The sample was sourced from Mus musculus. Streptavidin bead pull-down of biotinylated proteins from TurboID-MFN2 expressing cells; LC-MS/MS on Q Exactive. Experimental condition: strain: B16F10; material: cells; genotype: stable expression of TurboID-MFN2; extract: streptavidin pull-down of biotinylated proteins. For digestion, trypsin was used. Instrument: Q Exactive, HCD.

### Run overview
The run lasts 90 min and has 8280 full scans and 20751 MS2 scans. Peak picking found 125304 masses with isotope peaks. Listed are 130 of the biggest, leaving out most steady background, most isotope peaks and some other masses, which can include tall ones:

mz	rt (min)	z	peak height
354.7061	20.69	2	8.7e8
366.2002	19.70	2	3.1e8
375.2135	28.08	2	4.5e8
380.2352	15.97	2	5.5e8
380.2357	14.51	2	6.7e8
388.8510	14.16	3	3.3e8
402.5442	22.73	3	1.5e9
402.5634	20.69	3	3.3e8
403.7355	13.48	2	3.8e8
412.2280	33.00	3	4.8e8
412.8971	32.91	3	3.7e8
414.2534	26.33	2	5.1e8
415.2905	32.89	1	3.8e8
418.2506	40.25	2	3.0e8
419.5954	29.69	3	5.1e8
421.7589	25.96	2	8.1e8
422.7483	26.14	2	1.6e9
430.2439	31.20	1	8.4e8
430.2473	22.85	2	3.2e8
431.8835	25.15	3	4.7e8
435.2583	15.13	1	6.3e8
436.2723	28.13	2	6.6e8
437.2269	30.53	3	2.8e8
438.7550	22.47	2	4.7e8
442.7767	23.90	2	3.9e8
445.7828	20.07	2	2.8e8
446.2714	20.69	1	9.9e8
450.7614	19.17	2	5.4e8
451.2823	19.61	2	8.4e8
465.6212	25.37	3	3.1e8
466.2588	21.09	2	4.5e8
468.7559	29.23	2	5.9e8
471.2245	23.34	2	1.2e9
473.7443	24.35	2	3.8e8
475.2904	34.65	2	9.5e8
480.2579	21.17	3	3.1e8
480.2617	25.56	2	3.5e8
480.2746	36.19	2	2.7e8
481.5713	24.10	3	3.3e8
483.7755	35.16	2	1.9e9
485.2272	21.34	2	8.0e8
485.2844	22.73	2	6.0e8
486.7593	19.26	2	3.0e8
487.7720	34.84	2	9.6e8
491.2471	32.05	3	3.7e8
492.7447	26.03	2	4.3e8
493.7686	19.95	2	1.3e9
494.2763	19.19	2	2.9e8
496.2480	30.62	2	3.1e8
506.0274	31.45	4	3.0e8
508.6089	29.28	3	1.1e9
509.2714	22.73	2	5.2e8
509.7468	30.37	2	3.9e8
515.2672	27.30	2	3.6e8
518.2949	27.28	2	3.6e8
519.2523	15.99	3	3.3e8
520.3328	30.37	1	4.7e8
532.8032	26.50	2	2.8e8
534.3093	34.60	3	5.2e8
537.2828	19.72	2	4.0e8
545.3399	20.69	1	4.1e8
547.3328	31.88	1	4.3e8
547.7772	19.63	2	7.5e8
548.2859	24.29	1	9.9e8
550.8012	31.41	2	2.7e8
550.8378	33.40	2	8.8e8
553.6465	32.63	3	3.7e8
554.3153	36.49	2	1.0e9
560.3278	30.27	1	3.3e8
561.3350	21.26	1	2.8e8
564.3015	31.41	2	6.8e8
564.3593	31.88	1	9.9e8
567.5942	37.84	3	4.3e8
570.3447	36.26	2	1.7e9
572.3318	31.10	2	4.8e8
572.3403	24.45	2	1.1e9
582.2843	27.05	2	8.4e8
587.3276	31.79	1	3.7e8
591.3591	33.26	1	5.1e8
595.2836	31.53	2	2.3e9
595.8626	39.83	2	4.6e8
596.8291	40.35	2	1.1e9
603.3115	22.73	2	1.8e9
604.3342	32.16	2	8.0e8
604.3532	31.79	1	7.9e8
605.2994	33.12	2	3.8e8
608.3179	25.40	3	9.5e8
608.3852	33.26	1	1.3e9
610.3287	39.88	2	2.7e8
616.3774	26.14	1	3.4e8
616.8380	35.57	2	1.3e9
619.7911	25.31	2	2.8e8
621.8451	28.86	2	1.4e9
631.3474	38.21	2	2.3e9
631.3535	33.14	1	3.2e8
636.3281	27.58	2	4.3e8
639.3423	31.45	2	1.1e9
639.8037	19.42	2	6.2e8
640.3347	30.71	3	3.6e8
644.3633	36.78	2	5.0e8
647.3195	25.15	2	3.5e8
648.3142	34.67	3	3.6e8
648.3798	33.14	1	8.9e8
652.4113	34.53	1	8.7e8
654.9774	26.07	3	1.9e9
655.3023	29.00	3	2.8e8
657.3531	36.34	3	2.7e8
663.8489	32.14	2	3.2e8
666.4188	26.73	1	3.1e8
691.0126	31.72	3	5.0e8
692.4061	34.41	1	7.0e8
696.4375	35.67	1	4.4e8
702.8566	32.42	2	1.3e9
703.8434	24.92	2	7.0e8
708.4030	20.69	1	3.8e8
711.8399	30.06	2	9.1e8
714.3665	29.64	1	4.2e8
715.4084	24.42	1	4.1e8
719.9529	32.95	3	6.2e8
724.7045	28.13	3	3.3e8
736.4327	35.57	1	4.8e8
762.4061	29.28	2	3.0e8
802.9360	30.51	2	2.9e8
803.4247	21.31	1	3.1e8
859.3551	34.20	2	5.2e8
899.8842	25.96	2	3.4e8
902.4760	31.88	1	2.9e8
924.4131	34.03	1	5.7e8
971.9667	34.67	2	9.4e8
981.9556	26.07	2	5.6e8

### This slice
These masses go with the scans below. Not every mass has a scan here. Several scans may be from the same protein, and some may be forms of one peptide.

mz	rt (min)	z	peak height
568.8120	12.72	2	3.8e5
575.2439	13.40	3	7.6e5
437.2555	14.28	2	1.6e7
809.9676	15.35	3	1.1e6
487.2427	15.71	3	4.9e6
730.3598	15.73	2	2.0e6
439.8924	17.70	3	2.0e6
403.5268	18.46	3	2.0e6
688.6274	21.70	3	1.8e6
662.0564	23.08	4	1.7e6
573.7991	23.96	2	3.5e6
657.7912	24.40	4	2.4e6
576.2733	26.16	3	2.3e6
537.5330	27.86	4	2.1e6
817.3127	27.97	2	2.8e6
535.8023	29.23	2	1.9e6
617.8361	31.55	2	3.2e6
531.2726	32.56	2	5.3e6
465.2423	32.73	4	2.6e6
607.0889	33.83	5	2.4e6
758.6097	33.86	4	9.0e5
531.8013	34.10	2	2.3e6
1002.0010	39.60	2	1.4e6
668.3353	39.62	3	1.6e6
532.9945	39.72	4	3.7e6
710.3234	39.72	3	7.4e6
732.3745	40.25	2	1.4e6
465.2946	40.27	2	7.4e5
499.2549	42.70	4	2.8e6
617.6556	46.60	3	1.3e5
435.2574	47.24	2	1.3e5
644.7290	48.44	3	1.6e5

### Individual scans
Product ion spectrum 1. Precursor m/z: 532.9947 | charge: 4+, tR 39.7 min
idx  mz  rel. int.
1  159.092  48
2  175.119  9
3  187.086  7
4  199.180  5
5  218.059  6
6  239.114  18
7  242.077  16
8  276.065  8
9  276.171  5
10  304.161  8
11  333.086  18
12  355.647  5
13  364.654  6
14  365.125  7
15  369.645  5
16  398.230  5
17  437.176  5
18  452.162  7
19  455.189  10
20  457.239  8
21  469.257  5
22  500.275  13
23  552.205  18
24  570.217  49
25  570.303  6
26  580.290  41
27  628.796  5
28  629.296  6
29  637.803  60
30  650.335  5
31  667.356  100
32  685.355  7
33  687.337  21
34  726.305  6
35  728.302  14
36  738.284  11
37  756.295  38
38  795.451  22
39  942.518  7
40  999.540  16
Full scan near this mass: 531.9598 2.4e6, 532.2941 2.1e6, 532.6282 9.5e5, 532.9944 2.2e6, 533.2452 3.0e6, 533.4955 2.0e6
Interpreted peaks:
m/z 159.092: immonium W
m/z 175.119: y1
m/z 218.059: int. C(cam)G
m/z 239.114: b2
m/z 276.065: int. DC(cam)
m/z 276.171: int. FK
m/z 333.086: int. DC(cam)G
m/z 369.645: b6-H2O++
m/z 398.230: y6++
m/z 437.176: b4-H2O
m/z 455.189: b4
m/z 469.257: y3
m/z 500.275: y8++
m/z 552.205: b5-H2O
m/z 570.217: b5
m/z 570.303: y4
m/z 580.290: y9++
m/z 628.796: y10-H2O++
m/z 629.296: y10-NH3++
m/z 637.803: y10++
m/z 650.335: y5-NH3
m/z 667.356: y5
m/z 687.337: y11++
m/z 728.302: a6
m/z 738.284: b6-H2O
m/z 756.295: b6
m/z 795.451: y6
m/z 942.518: y7
m/z 999.540: y8
Hits:
1. HTSEDWVDC(cam)GFKPTFFR | 99%
From: Glycerol-3-phosphate acyltransferase 1, mitochondrial (Gpam, Q61586)

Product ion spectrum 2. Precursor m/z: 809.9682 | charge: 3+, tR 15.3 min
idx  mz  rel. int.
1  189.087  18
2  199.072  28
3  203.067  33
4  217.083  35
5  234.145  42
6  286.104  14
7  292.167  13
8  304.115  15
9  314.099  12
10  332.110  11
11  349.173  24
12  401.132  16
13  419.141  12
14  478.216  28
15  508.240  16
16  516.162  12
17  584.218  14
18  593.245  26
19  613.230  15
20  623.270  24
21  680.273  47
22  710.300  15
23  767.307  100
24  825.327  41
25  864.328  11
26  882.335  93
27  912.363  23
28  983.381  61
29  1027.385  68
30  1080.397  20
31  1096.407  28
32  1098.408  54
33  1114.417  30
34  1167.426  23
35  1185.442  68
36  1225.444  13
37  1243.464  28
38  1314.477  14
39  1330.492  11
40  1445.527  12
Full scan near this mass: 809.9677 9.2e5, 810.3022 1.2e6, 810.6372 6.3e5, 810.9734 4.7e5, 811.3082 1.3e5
Interpreted peaks:
m/z 189.087: int. SE-CO
m/z 199.072: int. SE-H2O
m/z 203.067: int. DS
m/z 217.083: int. SE
m/z 234.145: y2
m/z 286.104: int. SES-H2O
m/z 292.167: b2
m/z 304.115: int. SES
m/z 314.099: int. SED-H2O
m/z 332.110: int. SED
m/z 349.173: y3
m/z 419.141: int. SEDS
m/z 478.216: y4
m/z 508.240: b4
m/z 584.218: y11-H2O++
m/z 593.245: y5
m/z 613.230: b11-H2O++
m/z 623.270: b5
m/z 680.273: y6
m/z 710.300: b6
m/z 767.307: y7
m/z 825.327: b7
m/z 864.328: y8-H2O
m/z 882.335: y8
m/z 912.363: b8
m/z 983.381: y9
m/z 1027.385: b9
m/z 1080.397: y10-H2O
m/z 1096.407: b10-H2O
m/z 1098.408: y10
m/z 1114.417: b10
m/z 1167.426: y11-H2O
m/z 1185.442: y11
m/z 1225.444: b11-H2O
m/z 1243.464: b11
m/z 1314.477: y12
m/z 1330.492: b12
m/z 1445.527: b13
Hits:
1. KYSEDSDSDSESDTDSSDEDSK | 99%
From: NF-kappa-B-activating protein (Nkap, Q9D0F4)

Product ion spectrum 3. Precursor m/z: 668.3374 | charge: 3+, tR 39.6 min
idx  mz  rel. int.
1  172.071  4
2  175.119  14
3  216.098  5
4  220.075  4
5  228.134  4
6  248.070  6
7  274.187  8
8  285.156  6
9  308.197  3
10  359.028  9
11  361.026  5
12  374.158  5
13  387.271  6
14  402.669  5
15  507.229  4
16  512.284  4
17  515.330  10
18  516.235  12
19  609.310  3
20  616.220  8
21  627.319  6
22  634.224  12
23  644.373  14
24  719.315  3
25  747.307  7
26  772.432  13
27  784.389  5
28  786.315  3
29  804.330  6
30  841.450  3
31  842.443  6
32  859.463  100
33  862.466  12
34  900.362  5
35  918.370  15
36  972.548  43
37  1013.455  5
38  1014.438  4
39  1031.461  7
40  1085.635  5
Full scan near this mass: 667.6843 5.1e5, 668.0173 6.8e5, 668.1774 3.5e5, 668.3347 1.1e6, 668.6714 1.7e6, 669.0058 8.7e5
Interpreted peaks:
m/z 172.071: int. GN
m/z 175.119: y1
m/z 216.098: int. SQ
m/z 220.075: a2
m/z 228.134: int. NL
m/z 248.070: b2
m/z 274.187: y2
m/z 285.156: int. LGN
m/z 387.271: y3
m/z 515.330: y4
m/z 616.220: b8-H2O
m/z 634.224: b8
m/z 644.373: y5
m/z 719.315: a9
m/z 747.307: b9
m/z 772.432: y6
m/z 786.315: b10-H2O
m/z 804.330: b10
m/z 841.450: y7-H2O
m/z 842.443: y7-NH3
m/z 859.463: y7
m/z 900.362: b11-H2O
m/z 918.370: b11
m/z 972.548: y8
m/z 1013.455: b12-H2O
m/z 1014.438: b12-NH3
m/z 1031.461: b12
m/z 1085.635: y9
Hits:
1. C(cam)SGGSAGGLGNLISQEQLVR | 99%
From: Glycerol-3-phosphate acyltransferase 1, mitochondrial (Gpam, Q61586)

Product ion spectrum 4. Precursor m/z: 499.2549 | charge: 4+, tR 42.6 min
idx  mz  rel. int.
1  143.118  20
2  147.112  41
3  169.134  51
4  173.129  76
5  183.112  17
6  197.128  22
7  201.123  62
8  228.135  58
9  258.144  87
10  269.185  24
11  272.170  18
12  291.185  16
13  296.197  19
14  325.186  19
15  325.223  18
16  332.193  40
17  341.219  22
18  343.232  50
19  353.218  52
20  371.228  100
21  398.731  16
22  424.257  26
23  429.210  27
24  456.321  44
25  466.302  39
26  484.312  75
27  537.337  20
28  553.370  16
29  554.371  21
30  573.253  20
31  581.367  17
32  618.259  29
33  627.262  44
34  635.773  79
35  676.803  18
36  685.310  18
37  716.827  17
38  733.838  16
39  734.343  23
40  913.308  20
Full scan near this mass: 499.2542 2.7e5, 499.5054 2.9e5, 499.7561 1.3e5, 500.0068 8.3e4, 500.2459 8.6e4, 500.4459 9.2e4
Interpreted peaks: none made
Hits: no peptide assigned

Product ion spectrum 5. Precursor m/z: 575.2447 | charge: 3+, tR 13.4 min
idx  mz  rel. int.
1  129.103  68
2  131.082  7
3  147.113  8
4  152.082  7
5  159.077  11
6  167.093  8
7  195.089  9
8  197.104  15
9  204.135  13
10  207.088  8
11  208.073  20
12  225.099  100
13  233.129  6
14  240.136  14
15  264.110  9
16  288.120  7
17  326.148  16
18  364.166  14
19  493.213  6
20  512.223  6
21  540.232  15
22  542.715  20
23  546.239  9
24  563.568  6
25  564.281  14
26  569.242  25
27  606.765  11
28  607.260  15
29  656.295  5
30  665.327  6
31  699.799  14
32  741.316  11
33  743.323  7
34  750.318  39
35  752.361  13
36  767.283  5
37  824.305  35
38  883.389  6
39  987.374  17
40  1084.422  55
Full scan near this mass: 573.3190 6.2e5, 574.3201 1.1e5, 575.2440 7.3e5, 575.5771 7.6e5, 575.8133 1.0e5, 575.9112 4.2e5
Interpreted peaks:
m/z 129.103: y1-H2O
m/z 131.082: int. TG-CO
m/z 147.113: y1
m/z 159.077: int. TG
m/z 197.104: a2
m/z 204.135: y2
m/z 207.088: b2-H2O
m/z 225.099: b2
m/z 288.120: int. TGE
m/z 326.148: b3
m/z 364.166: y3
m/z 493.213: y4
m/z 542.715: y9++
m/z 546.239: y14+++
m/z 569.242: p-H2O+++
m/z 606.765: y10++
m/z 607.260: y5
m/z 699.799: y12++
m/z 741.316: y13-H2O++
m/z 750.318: y13++
m/z 767.283: y6
m/z 824.305: y7
m/z 883.389: b8-NH3
m/z 987.374: y8
m/z 1084.422: y9
Hits:
1. SHTGEKPYGC(cam)NEC(cam)GK | 99%
From: Zinc finger protein OZF (Znf146, Q8BQN6) (or a close relative)

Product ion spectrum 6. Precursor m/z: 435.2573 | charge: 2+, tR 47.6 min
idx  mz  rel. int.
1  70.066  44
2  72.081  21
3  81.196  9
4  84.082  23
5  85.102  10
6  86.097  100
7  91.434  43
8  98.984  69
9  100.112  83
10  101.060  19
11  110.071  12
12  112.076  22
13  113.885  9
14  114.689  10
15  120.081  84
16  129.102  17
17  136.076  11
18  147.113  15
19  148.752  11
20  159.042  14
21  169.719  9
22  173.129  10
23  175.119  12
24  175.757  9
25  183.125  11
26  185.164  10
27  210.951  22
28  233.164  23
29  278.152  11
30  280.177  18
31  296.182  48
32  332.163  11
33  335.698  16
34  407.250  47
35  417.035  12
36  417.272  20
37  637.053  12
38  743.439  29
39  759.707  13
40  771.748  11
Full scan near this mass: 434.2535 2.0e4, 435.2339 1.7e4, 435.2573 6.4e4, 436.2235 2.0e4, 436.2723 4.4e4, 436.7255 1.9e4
Interpreted peaks: none made
Hits: unidentified

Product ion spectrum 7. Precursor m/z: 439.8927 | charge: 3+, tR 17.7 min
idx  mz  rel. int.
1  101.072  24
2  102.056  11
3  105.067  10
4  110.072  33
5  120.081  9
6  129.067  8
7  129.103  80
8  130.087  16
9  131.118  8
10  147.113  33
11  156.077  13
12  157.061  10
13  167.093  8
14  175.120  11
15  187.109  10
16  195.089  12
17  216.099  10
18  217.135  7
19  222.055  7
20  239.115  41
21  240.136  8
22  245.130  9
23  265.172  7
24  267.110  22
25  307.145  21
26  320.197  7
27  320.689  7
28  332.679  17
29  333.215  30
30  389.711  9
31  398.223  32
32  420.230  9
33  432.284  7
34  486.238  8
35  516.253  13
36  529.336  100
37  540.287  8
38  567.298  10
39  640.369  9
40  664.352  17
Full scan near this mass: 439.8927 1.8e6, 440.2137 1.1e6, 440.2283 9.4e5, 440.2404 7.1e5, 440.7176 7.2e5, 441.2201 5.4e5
Interpreted peaks:
m/z 102.056: immonium E
m/z 110.072: immonium H
m/z 120.081: immonium F
m/z 129.103: y1-H2O
m/z 130.087: y1-NH3
m/z 147.113: y1
m/z 239.115: b2
m/z 307.145: y2
m/z 332.679: y5++
m/z 420.230: y3
m/z 540.287: y9++
m/z 567.298: y4
m/z 664.352: y5
Hits:
1. THTGEKPFIC(cam)K | 99%
From: Zinc finger protein OZF (Znf146, Q8BQN6)

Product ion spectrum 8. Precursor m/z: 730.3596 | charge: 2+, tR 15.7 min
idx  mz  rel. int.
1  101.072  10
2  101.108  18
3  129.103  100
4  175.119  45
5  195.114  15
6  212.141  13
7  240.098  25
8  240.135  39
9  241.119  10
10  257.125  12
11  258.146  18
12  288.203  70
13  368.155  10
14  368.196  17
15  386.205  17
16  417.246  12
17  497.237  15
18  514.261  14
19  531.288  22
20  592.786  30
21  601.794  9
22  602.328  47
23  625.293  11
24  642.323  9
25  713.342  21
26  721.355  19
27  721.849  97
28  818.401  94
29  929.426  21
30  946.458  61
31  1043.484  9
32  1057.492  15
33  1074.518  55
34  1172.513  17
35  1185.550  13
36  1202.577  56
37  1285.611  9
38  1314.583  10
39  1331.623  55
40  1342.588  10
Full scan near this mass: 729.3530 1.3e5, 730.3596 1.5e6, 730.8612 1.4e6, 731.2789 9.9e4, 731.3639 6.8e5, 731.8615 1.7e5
Interpreted peaks:
m/z 101.072: immonium Q
m/z 101.108: a1
m/z 175.119: y1
m/z 240.135: b2-H2O
m/z 241.119: b2-NH3
m/z 257.125: int. QQ
m/z 258.146: b2
m/z 288.203: y2
m/z 368.196: b3-H2O
m/z 386.205: b3
m/z 417.246: y3
m/z 497.237: b4-NH3
m/z 514.261: b4
m/z 531.288: y4
m/z 592.786: y10-H2O++
m/z 601.794: y10++
m/z 602.328: y5
m/z 625.293: b5-NH3
m/z 642.323: b5
m/z 721.355: p-H2O++
m/z 721.849: p-NH3++
m/z 818.401: y7
m/z 929.426: b8
m/z 946.458: y8
m/z 1043.484: b9
m/z 1057.492: y9-NH3
m/z 1074.518: y9
m/z 1172.513: b10
m/z 1185.550: y10-NH3
m/z 1202.577: y10
m/z 1285.611: b11
m/z 1314.583: y11-NH3
m/z 1331.623: y11
Hits:
1. KEQQQSEANELR | 99%
From: G kinase-anchoring protein 1 (Gkap1, Q9JMB0)

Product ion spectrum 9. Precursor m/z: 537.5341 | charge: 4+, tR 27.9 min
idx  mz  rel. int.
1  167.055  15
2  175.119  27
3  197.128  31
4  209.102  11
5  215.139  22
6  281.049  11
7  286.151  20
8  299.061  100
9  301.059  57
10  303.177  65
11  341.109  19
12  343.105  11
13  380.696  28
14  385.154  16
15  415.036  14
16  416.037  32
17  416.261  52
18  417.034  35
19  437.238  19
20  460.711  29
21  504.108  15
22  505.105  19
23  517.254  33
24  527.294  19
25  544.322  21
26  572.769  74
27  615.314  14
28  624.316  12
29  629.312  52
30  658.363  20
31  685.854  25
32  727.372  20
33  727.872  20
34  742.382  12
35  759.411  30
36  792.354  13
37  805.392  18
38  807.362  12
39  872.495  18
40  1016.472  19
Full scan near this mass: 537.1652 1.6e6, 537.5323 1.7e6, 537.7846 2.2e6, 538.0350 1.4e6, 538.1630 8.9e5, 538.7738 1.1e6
Interpreted peaks:
m/z 175.119: y1
m/z 215.139: a2
m/z 286.151: y2-NH3
m/z 303.177: y2
m/z 385.154: b3-H2O
m/z 416.261: y3
m/z 527.294: y4-NH3
m/z 544.322: y4
m/z 572.769: b10-H2O++
m/z 629.312: b11-H2O++
m/z 658.363: y5
m/z 685.854: b12-H2O++
m/z 742.382: y6-NH3
m/z 759.411: y6
m/z 872.495: y7
m/z 1016.472: b9-H2O
Hits:
1. ELC(cam)GPRPSHQLLTNQLQR | 90%
From: THO complex subunit 5 homolog (Thoc5, Q8BKT7)

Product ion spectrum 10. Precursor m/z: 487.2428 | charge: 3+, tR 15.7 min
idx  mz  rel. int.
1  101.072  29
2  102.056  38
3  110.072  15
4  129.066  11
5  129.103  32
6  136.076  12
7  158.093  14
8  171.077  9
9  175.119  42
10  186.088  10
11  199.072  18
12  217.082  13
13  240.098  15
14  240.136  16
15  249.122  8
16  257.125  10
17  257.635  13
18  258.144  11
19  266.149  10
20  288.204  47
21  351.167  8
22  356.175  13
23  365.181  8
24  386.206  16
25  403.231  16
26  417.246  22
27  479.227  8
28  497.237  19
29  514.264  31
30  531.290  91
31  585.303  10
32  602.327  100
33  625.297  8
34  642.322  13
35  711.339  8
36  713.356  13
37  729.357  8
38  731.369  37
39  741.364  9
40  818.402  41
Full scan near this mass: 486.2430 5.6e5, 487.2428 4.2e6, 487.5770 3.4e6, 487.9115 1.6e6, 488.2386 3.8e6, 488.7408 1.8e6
Same neutral mass as scan 8, at another charge and at about the same time. Shared peaks include that scan's b4, b5, y1, y2, y3, y4, y5 and y7.
Interpreted peaks:
m/z 101.072: immonium Q
m/z 102.056: immonium E
m/z 158.093: y1-NH3
m/z 175.119: y1
m/z 186.088: int. AN
m/z 199.072: int. SE-H2O
m/z 217.082: int. SE
m/z 240.136: b2-H2O
m/z 249.122: b4-NH3++
m/z 257.125: int. QQ
m/z 257.635: b4++
m/z 258.144: b2
m/z 266.149: y4++
m/z 288.204: y2
m/z 356.175: b6-H2O++
m/z 365.181: b6++
m/z 386.206: b3
m/z 417.246: y3
m/z 497.237: b4-NH3
m/z 514.264: b4
m/z 531.290: y4
m/z 585.303: y5-NH3
m/z 602.327: y5
m/z 625.297: b5-NH3
m/z 642.322: b5
m/z 711.339: b6-H2O
m/z 713.356: y6-H2O
m/z 729.357: b6
m/z 731.369: y6
m/z 818.402: y7
Hits:
1. KEQQQSEANELR | 99%
From: G kinase-anchoring protein 1 (Gkap1, Q9JMB0)

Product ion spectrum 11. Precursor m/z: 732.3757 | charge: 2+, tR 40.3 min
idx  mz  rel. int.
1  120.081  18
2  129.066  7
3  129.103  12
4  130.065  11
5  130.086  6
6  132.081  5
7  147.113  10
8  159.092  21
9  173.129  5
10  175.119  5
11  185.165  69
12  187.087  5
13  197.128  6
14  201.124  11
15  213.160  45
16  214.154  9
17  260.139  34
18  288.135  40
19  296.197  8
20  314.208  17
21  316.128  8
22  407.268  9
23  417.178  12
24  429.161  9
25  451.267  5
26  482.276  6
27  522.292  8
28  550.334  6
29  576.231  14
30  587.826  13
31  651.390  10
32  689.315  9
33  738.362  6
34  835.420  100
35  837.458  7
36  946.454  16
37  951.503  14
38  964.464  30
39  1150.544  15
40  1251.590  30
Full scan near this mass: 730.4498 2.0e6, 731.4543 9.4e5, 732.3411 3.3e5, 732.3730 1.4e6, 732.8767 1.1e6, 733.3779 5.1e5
Interpreted peaks:
m/z 120.081: immonium F
m/z 129.103: y1-H2O
m/z 130.086: y1-NH3
m/z 147.113: y1
m/z 159.092: immonium W
m/z 173.129: int. VT-CO
m/z 185.165: a2
m/z 201.124: int. VT
m/z 213.160: b2
m/z 260.139: int. TW-CO
m/z 288.135: int. TW
m/z 296.197: b3-H2O
m/z 314.208: b3
m/z 316.128: int. WE
m/z 407.268: y3
m/z 417.178: int. TWE
m/z 429.161: int. PSED
m/z 482.276: b4-H2O
m/z 522.292: y4
m/z 576.231: int. PSEDF
m/z 689.315: int. PSEDFI
m/z 738.362: y6
m/z 835.420: y7
m/z 946.454: y8-H2O
m/z 964.464: y8
m/z 1150.544: y9
m/z 1251.590: y10
Hits:
1. IVTWEPSEDFIK | 99%
From: Tectonic-like complex member MKS1 (Mks1, Q5SW45)

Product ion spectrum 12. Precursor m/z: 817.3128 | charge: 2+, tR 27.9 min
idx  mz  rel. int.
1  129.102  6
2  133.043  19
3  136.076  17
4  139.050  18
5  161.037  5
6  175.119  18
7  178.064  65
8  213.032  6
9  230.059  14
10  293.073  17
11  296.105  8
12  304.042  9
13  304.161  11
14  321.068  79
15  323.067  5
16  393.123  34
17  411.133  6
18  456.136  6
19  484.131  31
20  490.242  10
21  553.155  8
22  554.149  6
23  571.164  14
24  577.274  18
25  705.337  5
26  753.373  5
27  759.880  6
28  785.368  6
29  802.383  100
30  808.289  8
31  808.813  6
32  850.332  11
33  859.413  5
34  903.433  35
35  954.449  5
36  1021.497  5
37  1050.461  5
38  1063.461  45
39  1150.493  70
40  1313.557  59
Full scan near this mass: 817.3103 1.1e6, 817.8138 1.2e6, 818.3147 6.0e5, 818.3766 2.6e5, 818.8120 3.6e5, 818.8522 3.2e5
Interpreted peaks:
m/z 133.043: a1
m/z 136.076: immonium Y
m/z 175.119: y1
m/z 293.073: a2
m/z 304.161: y2
m/z 321.068: b2
m/z 393.123: int. C(cam)YS-H2O
m/z 411.133: int. C(cam)YS
m/z 456.136: a3
m/z 484.131: b3
m/z 490.242: y3
m/z 553.155: b4-H2O
m/z 571.164: b4
m/z 577.274: y4
m/z 705.337: y5
m/z 802.383: y6
m/z 903.433: y7
m/z 1063.461: y8
m/z 1150.493: y9
m/z 1313.557: y10
Hits:
1. C(cam)C(cam)YSC(cam)TPQSWER | 99%
From: Glycerol-3-phosphate acyltransferase 1, mitochondrial (Gpam, Q61586)

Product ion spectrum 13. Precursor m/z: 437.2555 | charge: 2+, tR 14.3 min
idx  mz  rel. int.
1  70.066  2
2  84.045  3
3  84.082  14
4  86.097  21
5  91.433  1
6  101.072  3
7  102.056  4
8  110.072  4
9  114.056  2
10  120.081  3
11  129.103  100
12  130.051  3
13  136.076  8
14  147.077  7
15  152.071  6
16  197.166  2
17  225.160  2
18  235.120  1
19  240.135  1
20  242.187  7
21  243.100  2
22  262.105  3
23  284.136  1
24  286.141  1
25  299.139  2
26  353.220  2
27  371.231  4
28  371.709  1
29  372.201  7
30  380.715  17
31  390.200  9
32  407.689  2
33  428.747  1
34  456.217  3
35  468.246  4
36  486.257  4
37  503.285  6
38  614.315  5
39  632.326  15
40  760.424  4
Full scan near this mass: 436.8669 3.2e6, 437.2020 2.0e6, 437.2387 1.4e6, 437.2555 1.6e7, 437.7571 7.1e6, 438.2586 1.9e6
Interpreted peaks: none made
Hits: no confident match

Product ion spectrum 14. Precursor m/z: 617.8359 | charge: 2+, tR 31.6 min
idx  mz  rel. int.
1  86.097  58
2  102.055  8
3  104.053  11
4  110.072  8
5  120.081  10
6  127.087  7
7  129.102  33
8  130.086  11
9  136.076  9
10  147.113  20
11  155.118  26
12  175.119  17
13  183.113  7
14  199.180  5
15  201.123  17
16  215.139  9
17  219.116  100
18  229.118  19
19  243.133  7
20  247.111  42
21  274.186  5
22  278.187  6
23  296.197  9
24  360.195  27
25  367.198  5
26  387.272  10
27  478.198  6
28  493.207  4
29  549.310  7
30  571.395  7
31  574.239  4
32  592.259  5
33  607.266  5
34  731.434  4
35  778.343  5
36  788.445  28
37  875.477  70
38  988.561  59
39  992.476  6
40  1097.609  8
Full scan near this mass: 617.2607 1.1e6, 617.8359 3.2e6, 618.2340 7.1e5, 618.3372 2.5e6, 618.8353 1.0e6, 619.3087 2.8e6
Interpreted peaks:
m/z 86.097: immonium L/I
m/z 104.053: immonium M
m/z 175.119: y1
m/z 183.113: b2-CH4SO
m/z 201.123: int. LS
m/z 219.116: a2
m/z 247.111: b2
m/z 274.186: y2
m/z 296.197: b3-CH4SO
m/z 360.195: b3
m/z 387.272: y3
m/z 571.395: y5
m/z 788.445: y7
m/z 875.477: y8
m/z 988.561: y9
Hits:
1. M(ox)VLSGC(cam)AIIVR | 99%
From: Staphylococcal nuclease domain-containing protein 1 (Snd1, Q78PY7)

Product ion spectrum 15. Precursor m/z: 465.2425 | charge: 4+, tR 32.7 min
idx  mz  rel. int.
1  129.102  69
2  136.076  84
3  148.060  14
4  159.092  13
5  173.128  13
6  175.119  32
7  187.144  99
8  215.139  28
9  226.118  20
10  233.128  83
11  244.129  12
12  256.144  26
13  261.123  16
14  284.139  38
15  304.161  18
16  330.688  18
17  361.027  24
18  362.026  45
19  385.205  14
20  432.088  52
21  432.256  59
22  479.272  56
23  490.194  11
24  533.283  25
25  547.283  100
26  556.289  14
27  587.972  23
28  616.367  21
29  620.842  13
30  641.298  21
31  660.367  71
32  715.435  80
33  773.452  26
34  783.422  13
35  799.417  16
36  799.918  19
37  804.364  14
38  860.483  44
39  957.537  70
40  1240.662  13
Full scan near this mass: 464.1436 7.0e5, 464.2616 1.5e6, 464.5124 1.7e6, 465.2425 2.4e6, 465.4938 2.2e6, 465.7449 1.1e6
Interpreted peaks:
m/z 136.076: immonium Y
m/z 159.092: immonium W
m/z 175.119: y1
m/z 233.128: a2
m/z 244.129: int. DK
m/z 256.144: int. PW-CO
m/z 261.123: b2
m/z 284.139: int. PW
m/z 304.161: y2
m/z 330.688: y5++
m/z 432.256: y3
m/z 479.272: y8++
m/z 490.194: b5
m/z 533.283: y14+++
m/z 547.283: y4
m/z 620.842: y10++
m/z 660.367: y5
m/z 773.452: y6
m/z 799.417: y14++
m/z 799.918: y14++ isotope
m/z 860.483: y7
m/z 957.537: y8
m/z 1240.662: y10
Hits:
1. PYGGDKPWPSLLDKER | 99%
From: NF-kappa-B-activating protein (Nkap, Q9D0F4)

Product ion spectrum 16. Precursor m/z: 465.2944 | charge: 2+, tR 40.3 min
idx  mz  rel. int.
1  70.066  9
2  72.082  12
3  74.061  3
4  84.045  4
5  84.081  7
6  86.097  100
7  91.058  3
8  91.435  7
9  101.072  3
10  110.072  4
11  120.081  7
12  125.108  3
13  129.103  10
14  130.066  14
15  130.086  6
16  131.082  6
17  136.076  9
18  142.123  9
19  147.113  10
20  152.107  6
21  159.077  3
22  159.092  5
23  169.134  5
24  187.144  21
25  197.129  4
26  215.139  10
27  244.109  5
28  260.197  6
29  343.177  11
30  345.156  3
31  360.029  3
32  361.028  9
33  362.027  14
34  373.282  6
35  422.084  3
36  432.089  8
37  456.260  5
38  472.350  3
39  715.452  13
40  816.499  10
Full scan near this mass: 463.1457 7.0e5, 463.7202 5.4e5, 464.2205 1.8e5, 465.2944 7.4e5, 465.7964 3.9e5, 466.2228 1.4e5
Interpreted peaks:
m/z 72.082: immonium V
m/z 74.061: immonium T
m/z 84.081: immonium K-NH3
m/z 86.097: immonium L/I
m/z 129.103: y1-H2O
m/z 130.086: y1-NH3
m/z 131.082: int. TG-CO
m/z 147.113: y1
m/z 159.077: int. TG
m/z 159.092: immonium W
m/z 187.144: a2
m/z 197.129: b2-H2O
m/z 215.139: b2
m/z 244.109: int. GW
m/z 260.197: y2
m/z 343.177: int. GWV
m/z 345.156: int. TGW
m/z 373.282: y3
m/z 456.260: int. GWVL
m/z 472.350: y4
m/z 715.452: y6
m/z 816.499: y7
Hits:
1. LTGWVLLK | 99%
From: Glycerol-3-phosphate acyltransferase 1, mitochondrial (Gpam, Q61586)

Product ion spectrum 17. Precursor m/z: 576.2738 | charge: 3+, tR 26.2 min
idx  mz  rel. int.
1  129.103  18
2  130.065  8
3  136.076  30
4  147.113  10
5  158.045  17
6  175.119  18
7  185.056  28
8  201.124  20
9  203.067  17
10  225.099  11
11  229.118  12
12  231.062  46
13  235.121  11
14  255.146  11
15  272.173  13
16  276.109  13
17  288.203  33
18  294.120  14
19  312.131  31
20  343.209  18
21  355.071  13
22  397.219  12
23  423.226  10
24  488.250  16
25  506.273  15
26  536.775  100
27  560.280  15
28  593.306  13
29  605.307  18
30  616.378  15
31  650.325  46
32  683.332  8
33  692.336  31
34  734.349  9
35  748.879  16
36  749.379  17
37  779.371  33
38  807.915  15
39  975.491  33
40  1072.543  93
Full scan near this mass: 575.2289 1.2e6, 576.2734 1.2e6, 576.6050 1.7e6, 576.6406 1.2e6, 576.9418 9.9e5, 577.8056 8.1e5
Interpreted peaks:
m/z 136.076: immonium Y
m/z 175.119: y1
m/z 201.124: int. IS
m/z 203.067: a2
m/z 225.099: int. SH
m/z 229.118: int. DI
m/z 231.062: b2
m/z 235.121: int. HP
m/z 255.146: y2-NH3
m/z 272.173: y2
m/z 294.120: int. SSH-H2O
m/z 312.131: int. SSH
m/z 343.209: y3
m/z 423.226: int. PPVE
m/z 488.250: y9++
m/z 506.273: y4
m/z 536.775: y10++
m/z 593.306: y5
m/z 605.307: y11++
m/z 650.325: y6
m/z 683.332: y13-H2O++
m/z 692.336: y13++
m/z 748.879: y14++
m/z 749.379: y14++ isotope
m/z 779.371: y7
m/z 975.491: y9
m/z 1072.543: y10
Hits:
1. N(deam)DISSHPPVEGSYAPR | 95%
From: Staphylococcal nuclease domain-containing protein 1 (Snd1, Q78PY7)

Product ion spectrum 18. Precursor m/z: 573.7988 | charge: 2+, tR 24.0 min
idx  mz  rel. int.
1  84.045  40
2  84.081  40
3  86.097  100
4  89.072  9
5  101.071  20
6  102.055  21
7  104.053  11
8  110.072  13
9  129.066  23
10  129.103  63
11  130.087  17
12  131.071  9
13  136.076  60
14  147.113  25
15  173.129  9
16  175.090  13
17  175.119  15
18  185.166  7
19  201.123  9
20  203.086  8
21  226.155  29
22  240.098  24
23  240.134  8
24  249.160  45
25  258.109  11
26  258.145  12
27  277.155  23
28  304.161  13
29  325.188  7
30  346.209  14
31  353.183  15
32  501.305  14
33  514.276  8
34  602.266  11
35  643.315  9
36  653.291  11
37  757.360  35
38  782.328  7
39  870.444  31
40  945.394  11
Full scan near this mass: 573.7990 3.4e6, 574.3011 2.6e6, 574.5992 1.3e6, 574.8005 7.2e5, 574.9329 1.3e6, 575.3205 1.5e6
Interpreted peaks:
m/z 84.045: immonium E-H2O
m/z 86.097: immonium L/I
m/z 102.055: immonium E
m/z 110.072: immonium H
m/z 136.076: immonium Y
m/z 175.119: y1
m/z 249.160: a2
m/z 277.155: b2
m/z 514.276: y4
m/z 643.315: y5
m/z 757.360: y6
m/z 870.444: y7
Hits:
1. IYINETHTR | 99%
From: Glycerol-3-phosphate acyltransferase 1, mitochondrial (Gpam, Q61586)

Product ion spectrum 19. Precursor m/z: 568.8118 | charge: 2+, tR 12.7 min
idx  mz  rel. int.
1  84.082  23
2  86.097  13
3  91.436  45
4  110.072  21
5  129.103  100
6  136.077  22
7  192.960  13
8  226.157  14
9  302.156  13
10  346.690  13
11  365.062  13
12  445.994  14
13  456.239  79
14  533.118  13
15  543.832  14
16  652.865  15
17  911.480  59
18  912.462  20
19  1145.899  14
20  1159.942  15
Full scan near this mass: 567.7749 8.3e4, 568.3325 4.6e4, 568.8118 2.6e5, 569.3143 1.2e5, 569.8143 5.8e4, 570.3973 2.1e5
Interpreted peaks:
m/z 84.082: immonium K-NH3
m/z 86.097: immonium L/I
m/z 110.072: immonium H
m/z 129.103: y1-H2O
m/z 226.157: b2
m/z 456.239: y7++
m/z 911.480: y7
Hits:
1. KPDVLHNWK | 50%
2. something unlisted | 50%
From: Cilia- and flagella-associated protein 54 (Cfap54, Q8C6S9), if the peptide is right

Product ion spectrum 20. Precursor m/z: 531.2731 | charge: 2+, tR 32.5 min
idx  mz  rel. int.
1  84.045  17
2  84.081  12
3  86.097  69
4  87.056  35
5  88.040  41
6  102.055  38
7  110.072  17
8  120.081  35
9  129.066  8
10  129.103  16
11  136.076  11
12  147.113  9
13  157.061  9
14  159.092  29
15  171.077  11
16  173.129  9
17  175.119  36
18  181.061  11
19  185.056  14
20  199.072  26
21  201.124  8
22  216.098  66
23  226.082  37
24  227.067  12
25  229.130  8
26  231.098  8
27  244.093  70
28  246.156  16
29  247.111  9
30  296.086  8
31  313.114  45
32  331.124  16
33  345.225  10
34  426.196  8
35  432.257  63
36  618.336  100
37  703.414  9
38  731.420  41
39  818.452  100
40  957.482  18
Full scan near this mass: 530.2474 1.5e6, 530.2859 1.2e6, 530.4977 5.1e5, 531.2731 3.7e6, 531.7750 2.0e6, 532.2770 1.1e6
Interpreted peaks:
m/z 84.045: immonium E-H2O
m/z 86.097: immonium L/I
m/z 87.056: a1
m/z 102.055: immonium E
m/z 159.092: immonium W
m/z 173.129: int. SL-CO
m/z 175.119: y1
m/z 201.124: int. SL
m/z 216.098: a2
m/z 226.082: b2-H2O
m/z 227.067: b2-NH3
m/z 229.130: y2-NH3
m/z 244.093: b2
m/z 246.156: y2
m/z 313.114: b3-H2O
m/z 331.124: b3
m/z 345.225: y3
m/z 426.196: b4-H2O
m/z 432.257: y4
m/z 618.336: y5
m/z 731.420: y6
m/z 818.452: y7
Hits:
1. NESLWSVAR | 99%
From: Glycerol-3-phosphate acyltransferase 1, mitochondrial (Gpam, Q61586)

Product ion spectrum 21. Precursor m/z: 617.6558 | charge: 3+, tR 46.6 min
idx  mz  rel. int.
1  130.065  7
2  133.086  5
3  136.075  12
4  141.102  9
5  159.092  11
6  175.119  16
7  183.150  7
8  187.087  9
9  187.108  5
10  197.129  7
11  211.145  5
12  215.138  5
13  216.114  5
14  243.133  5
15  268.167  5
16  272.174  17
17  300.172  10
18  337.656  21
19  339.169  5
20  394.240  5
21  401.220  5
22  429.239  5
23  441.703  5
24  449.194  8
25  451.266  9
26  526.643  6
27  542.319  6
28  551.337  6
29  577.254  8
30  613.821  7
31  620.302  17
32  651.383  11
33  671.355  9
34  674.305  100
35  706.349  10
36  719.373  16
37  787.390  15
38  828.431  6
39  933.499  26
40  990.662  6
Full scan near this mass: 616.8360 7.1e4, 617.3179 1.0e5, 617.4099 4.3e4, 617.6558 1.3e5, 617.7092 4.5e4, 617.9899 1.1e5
Interpreted peaks:
m/z 175.119: y1
m/z 187.108: b2
m/z 268.167: b3-H2O
m/z 337.656: y5++
m/z 429.239: int. SVLE
m/z 449.194: y3
m/z 577.254: y4
m/z 674.305: y5
m/z 787.390: y6
Hits:
1. VSVLELSSTFLPQC(cam)NR via the M+1 peak | 90%
From: Glycerol-3-phosphate acyltransferase 1, mitochondrial (Gpam, Q61586)

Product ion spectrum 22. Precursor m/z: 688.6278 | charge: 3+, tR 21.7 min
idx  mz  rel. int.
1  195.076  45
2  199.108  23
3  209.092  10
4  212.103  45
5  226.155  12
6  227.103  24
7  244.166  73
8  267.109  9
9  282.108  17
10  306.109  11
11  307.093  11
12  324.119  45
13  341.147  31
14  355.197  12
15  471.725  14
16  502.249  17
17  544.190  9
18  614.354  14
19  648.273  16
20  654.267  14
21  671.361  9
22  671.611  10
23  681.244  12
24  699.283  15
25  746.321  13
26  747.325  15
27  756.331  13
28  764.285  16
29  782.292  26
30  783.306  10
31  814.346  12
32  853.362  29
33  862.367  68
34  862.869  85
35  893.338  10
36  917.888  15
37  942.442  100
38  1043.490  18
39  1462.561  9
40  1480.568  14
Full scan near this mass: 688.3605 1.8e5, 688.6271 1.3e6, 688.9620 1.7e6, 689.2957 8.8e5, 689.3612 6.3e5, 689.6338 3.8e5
Interpreted peaks:
m/z 195.076: b2-NH3
m/z 199.108: int. TP
m/z 209.092: int. PE-H2O
m/z 212.103: b2
m/z 226.155: y2-H2O
m/z 227.103: int. PE
m/z 244.166: y2
m/z 267.109: int. EH
m/z 324.119: b3-NH3
m/z 341.147: b3
m/z 355.197: y3-H2O
m/z 471.725: y8++
m/z 502.249: y4
m/z 544.190: int. PDSDE
m/z 681.244: int. PDSDEH
m/z 699.283: int. PVEDEE
m/z 746.321: y6
m/z 747.325: y13-H2O++
m/z 756.331: y13++
m/z 853.362: y15-H2O++
m/z 862.367: y15++
m/z 862.869: y15++ isotope
m/z 917.888: y16-H2O++
m/z 942.442: y8
m/z 1043.490: y9
Hits:
1. NPEPDSDEHTPVEDEEPK | 90%
From: NF-kappa-B-activating protein (Nkap, Q9D0F4)

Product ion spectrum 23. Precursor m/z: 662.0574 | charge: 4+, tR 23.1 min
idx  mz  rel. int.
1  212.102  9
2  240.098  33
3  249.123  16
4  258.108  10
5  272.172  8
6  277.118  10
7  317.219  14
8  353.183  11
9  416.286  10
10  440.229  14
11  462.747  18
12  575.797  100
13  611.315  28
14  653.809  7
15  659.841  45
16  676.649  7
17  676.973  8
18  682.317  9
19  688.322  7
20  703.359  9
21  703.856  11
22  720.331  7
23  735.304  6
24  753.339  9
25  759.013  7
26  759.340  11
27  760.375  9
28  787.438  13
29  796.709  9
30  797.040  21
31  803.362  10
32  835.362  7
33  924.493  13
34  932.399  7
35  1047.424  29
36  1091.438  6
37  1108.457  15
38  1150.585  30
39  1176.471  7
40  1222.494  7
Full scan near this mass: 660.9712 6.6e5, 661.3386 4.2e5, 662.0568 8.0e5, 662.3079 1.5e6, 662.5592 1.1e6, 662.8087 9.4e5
Interpreted peaks:
m/z 240.098: b2-H2O
m/z 258.108: b2
m/z 317.219: y3
m/z 353.183: b3-H2O
m/z 416.286: y4
m/z 440.229: y12+++
m/z 462.747: y8++
m/z 575.797: y10++
m/z 611.315: y11++
m/z 659.841: y12++
m/z 682.317: y19+++
m/z 703.359: y13++
m/z 703.856: y13++ isotope
m/z 720.331: b6-H2O
m/z 735.304: int. PEHNQE
m/z 759.013: y21+++
m/z 760.375: y14++
m/z 787.438: y7
m/z 796.709: y22+++
m/z 797.040: y22+++ isotope
m/z 835.362: b7-H2O
m/z 924.493: y8
m/z 1108.457: b10-H2O
m/z 1150.585: y10
m/z 1222.494: b11-H2O
Hits:
1. EQLTEHN(deam)GTDNSPAPEHNQEVGLK | 95%
From: G kinase-anchoring protein 1 (Gkap1, Q9JMB0)

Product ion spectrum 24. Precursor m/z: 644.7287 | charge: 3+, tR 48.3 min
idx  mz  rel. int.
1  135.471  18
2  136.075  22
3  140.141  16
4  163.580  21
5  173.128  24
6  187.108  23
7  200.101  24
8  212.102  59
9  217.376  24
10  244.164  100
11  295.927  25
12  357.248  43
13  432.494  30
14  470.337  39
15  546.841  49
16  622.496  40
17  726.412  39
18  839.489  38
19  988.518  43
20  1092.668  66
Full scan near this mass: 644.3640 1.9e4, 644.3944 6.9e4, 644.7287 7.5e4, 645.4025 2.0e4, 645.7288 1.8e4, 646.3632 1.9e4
Interpreted peaks: none made
Hits: unidentified

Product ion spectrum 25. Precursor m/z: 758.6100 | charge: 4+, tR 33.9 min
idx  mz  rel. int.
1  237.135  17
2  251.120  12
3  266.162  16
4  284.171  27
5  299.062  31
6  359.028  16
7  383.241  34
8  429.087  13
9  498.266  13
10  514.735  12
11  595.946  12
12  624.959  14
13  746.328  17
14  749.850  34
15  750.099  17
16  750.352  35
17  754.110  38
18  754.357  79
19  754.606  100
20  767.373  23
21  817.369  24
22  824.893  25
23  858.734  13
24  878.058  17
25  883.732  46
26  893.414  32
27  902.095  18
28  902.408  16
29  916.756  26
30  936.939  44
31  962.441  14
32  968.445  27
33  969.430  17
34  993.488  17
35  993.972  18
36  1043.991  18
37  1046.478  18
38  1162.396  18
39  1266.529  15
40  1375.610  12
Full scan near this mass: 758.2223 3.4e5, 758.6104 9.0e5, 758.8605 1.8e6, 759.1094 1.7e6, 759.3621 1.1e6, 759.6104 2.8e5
Interpreted peaks:
m/z 237.135: int. VH
m/z 266.162: y2-H2O
m/z 284.171: y2
m/z 383.241: y3
m/z 498.266: y4
m/z 514.735: b10-H2O++
m/z 595.946: y15+++
m/z 624.959: y16+++
m/z 746.328: b7
m/z 749.850: b14++
m/z 750.352: b14++ isotope
m/z 754.110: p-H2O++++
m/z 754.357: p-NH3++++
m/z 754.606: p-NH3++++ isotope
m/z 767.373: y13++
m/z 817.369: b8
m/z 824.893: y14++
m/z 858.734: y23+++
m/z 883.732: b24+++
m/z 893.414: y15++
m/z 916.756: b25+++
m/z 936.939: y16++
m/z 962.441: b26+++
m/z 968.445: y26+++
m/z 993.488: y17++
m/z 1043.991: y18++
m/z 1046.478: b10
Hits:
1. KAEESNSAQTLSHDGGFFNRLEDDVHK | 99%
From: G kinase-anchoring protein 1 (Gkap1, Q9JMB0)

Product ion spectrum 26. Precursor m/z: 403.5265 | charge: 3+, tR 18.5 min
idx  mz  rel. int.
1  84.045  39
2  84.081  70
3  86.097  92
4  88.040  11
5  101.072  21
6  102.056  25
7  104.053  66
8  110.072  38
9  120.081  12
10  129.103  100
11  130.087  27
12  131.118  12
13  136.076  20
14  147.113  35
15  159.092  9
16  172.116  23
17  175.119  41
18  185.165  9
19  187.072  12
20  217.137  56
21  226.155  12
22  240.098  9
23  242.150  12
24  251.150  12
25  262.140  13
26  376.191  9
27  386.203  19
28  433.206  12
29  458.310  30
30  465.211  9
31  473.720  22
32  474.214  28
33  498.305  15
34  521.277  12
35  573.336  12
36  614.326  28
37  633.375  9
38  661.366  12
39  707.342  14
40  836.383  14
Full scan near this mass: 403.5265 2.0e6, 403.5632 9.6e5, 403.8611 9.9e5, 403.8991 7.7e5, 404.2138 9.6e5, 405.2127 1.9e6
Interpreted peaks:
m/z 84.045: immonium E-H2O
m/z 84.081: immonium K-NH3
m/z 86.097: immonium L/I
m/z 88.040: immonium D
m/z 101.072: immonium Q
m/z 102.056: immonium E
m/z 104.053: immonium M
m/z 129.103: y1-H2O
m/z 130.087: y1-NH3
m/z 147.113: y1
m/z 217.137: a2
m/z 262.140: y2
m/z 465.211: b8-H2O++
m/z 473.720: y8-H2O++
m/z 521.277: y4
m/z 707.342: y6
m/z 836.383: y7
Hits:
1. MLQEGEMKDK | 99%
From: G kinase-anchoring protein 1 (Gkap1, Q9JMB0)

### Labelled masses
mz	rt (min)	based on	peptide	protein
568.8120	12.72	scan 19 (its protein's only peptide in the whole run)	KPDVLHNWK (uncertain)	Cfap54, if the peptide is right (rests on one peptide)
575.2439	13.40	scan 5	SHTGEKPYGC(cam)NEC(cam)GK	Znf146 (or a close relative)
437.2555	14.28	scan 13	not assigned	-
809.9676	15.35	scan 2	KYSEDSDSDSESDTDSSDEDSK	Nkap
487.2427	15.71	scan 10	KEQQQSEANELR	Gkap1
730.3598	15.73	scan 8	KEQQQSEANELR	Gkap1
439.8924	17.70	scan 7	THTGEKPFIC(cam)K	Znf146
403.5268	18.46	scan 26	MLQEGEMKDK	Gkap1
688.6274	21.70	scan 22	NPEPDSDEHTPVEDEEPK	Nkap
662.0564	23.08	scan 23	EQLTEHN(deam)GTDNSPAPEHNQEVGLK	Gkap1
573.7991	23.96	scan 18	IYINETHTR	Gpam
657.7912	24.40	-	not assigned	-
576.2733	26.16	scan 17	N(deam)DISSHPPVEGSYAPR	Snd1
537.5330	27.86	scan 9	ELC(cam)GPRPSHQLLTNQLQR	Thoc5
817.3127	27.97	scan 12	C(cam)C(cam)YSC(cam)TPQSWER	Gpam
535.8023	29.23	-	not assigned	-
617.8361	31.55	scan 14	M(ox)VLSGC(cam)AIIVR	Snd1
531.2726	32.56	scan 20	NESLWSVAR	Gpam
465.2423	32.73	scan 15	PYGGDKPWPSLLDKER	Nkap
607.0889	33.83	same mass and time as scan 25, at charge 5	KAEESNSAQTLSHDGGFFNRLEDDVHK	Gkap1
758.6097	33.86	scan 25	KAEESNSAQTLSHDGGFFNRLEDDVHK	Gkap1
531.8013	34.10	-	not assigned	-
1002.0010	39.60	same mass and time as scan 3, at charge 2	C(cam)SGGSAGGLGNLISQEQLVR	Gpam
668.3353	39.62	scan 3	C(cam)SGGSAGGLGNLISQEQLVR	Gpam
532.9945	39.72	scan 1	HTSEDWVDC(cam)GFKPTFFR	Gpam
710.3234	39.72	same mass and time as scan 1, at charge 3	HTSEDWVDC(cam)GFKPTFFR	Gpam
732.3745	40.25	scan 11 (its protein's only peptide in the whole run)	IVTWEPSEDFIK	Mks1 (rests on one peptide)
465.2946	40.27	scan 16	LTGWVLLK	Gpam
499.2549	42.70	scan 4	not assigned	-
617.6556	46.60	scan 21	VSVLELSSTFLPQC(cam)NR via the M+1 peak	Gpam
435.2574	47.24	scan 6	not assigned	-
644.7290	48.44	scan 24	not assigned	-

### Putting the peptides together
- Scans 1, 3, 12, 16, 18, 20 and 21: 7 peptides of Glycerol-3-phosphate acyltransferase 1, mitochondrial (Gpam, Q61586). These scans cover residues 29-45, 66-77, 92-100, 188-195, 375-383, 598-617 and 799-814 of its 827 residues.
- Scans 2, 15 and 22: 3 peptides of NF-kappa-B-activating protein (Nkap, Q9D0F4). These scans cover residues 105-120, 150-167 and 208-229 of its 415 residues.
- Scans 5 and 7: 2 peptides of Zinc finger protein OZF (Znf146, Q8BQN6). These scans cover residues 121-131 and 233-247 of its 292 residues. 1 of the peptides could also come from a close relative.
- Scans 8, 10, 23, 25 and 26: 4 peptides of G kinase-anchoring protein 1 (Gkap1, Q9JMB0). These scans cover residues 63-74, 193-219, 228-251 and 296-305 of its 366 residues.
- Scans 14 and 17: 2 peptides of Staphylococcal nuclease domain-containing protein 1 (Snd1, Q78PY7). These scans cover residues 26-36 and 716-731 of its 910 residues.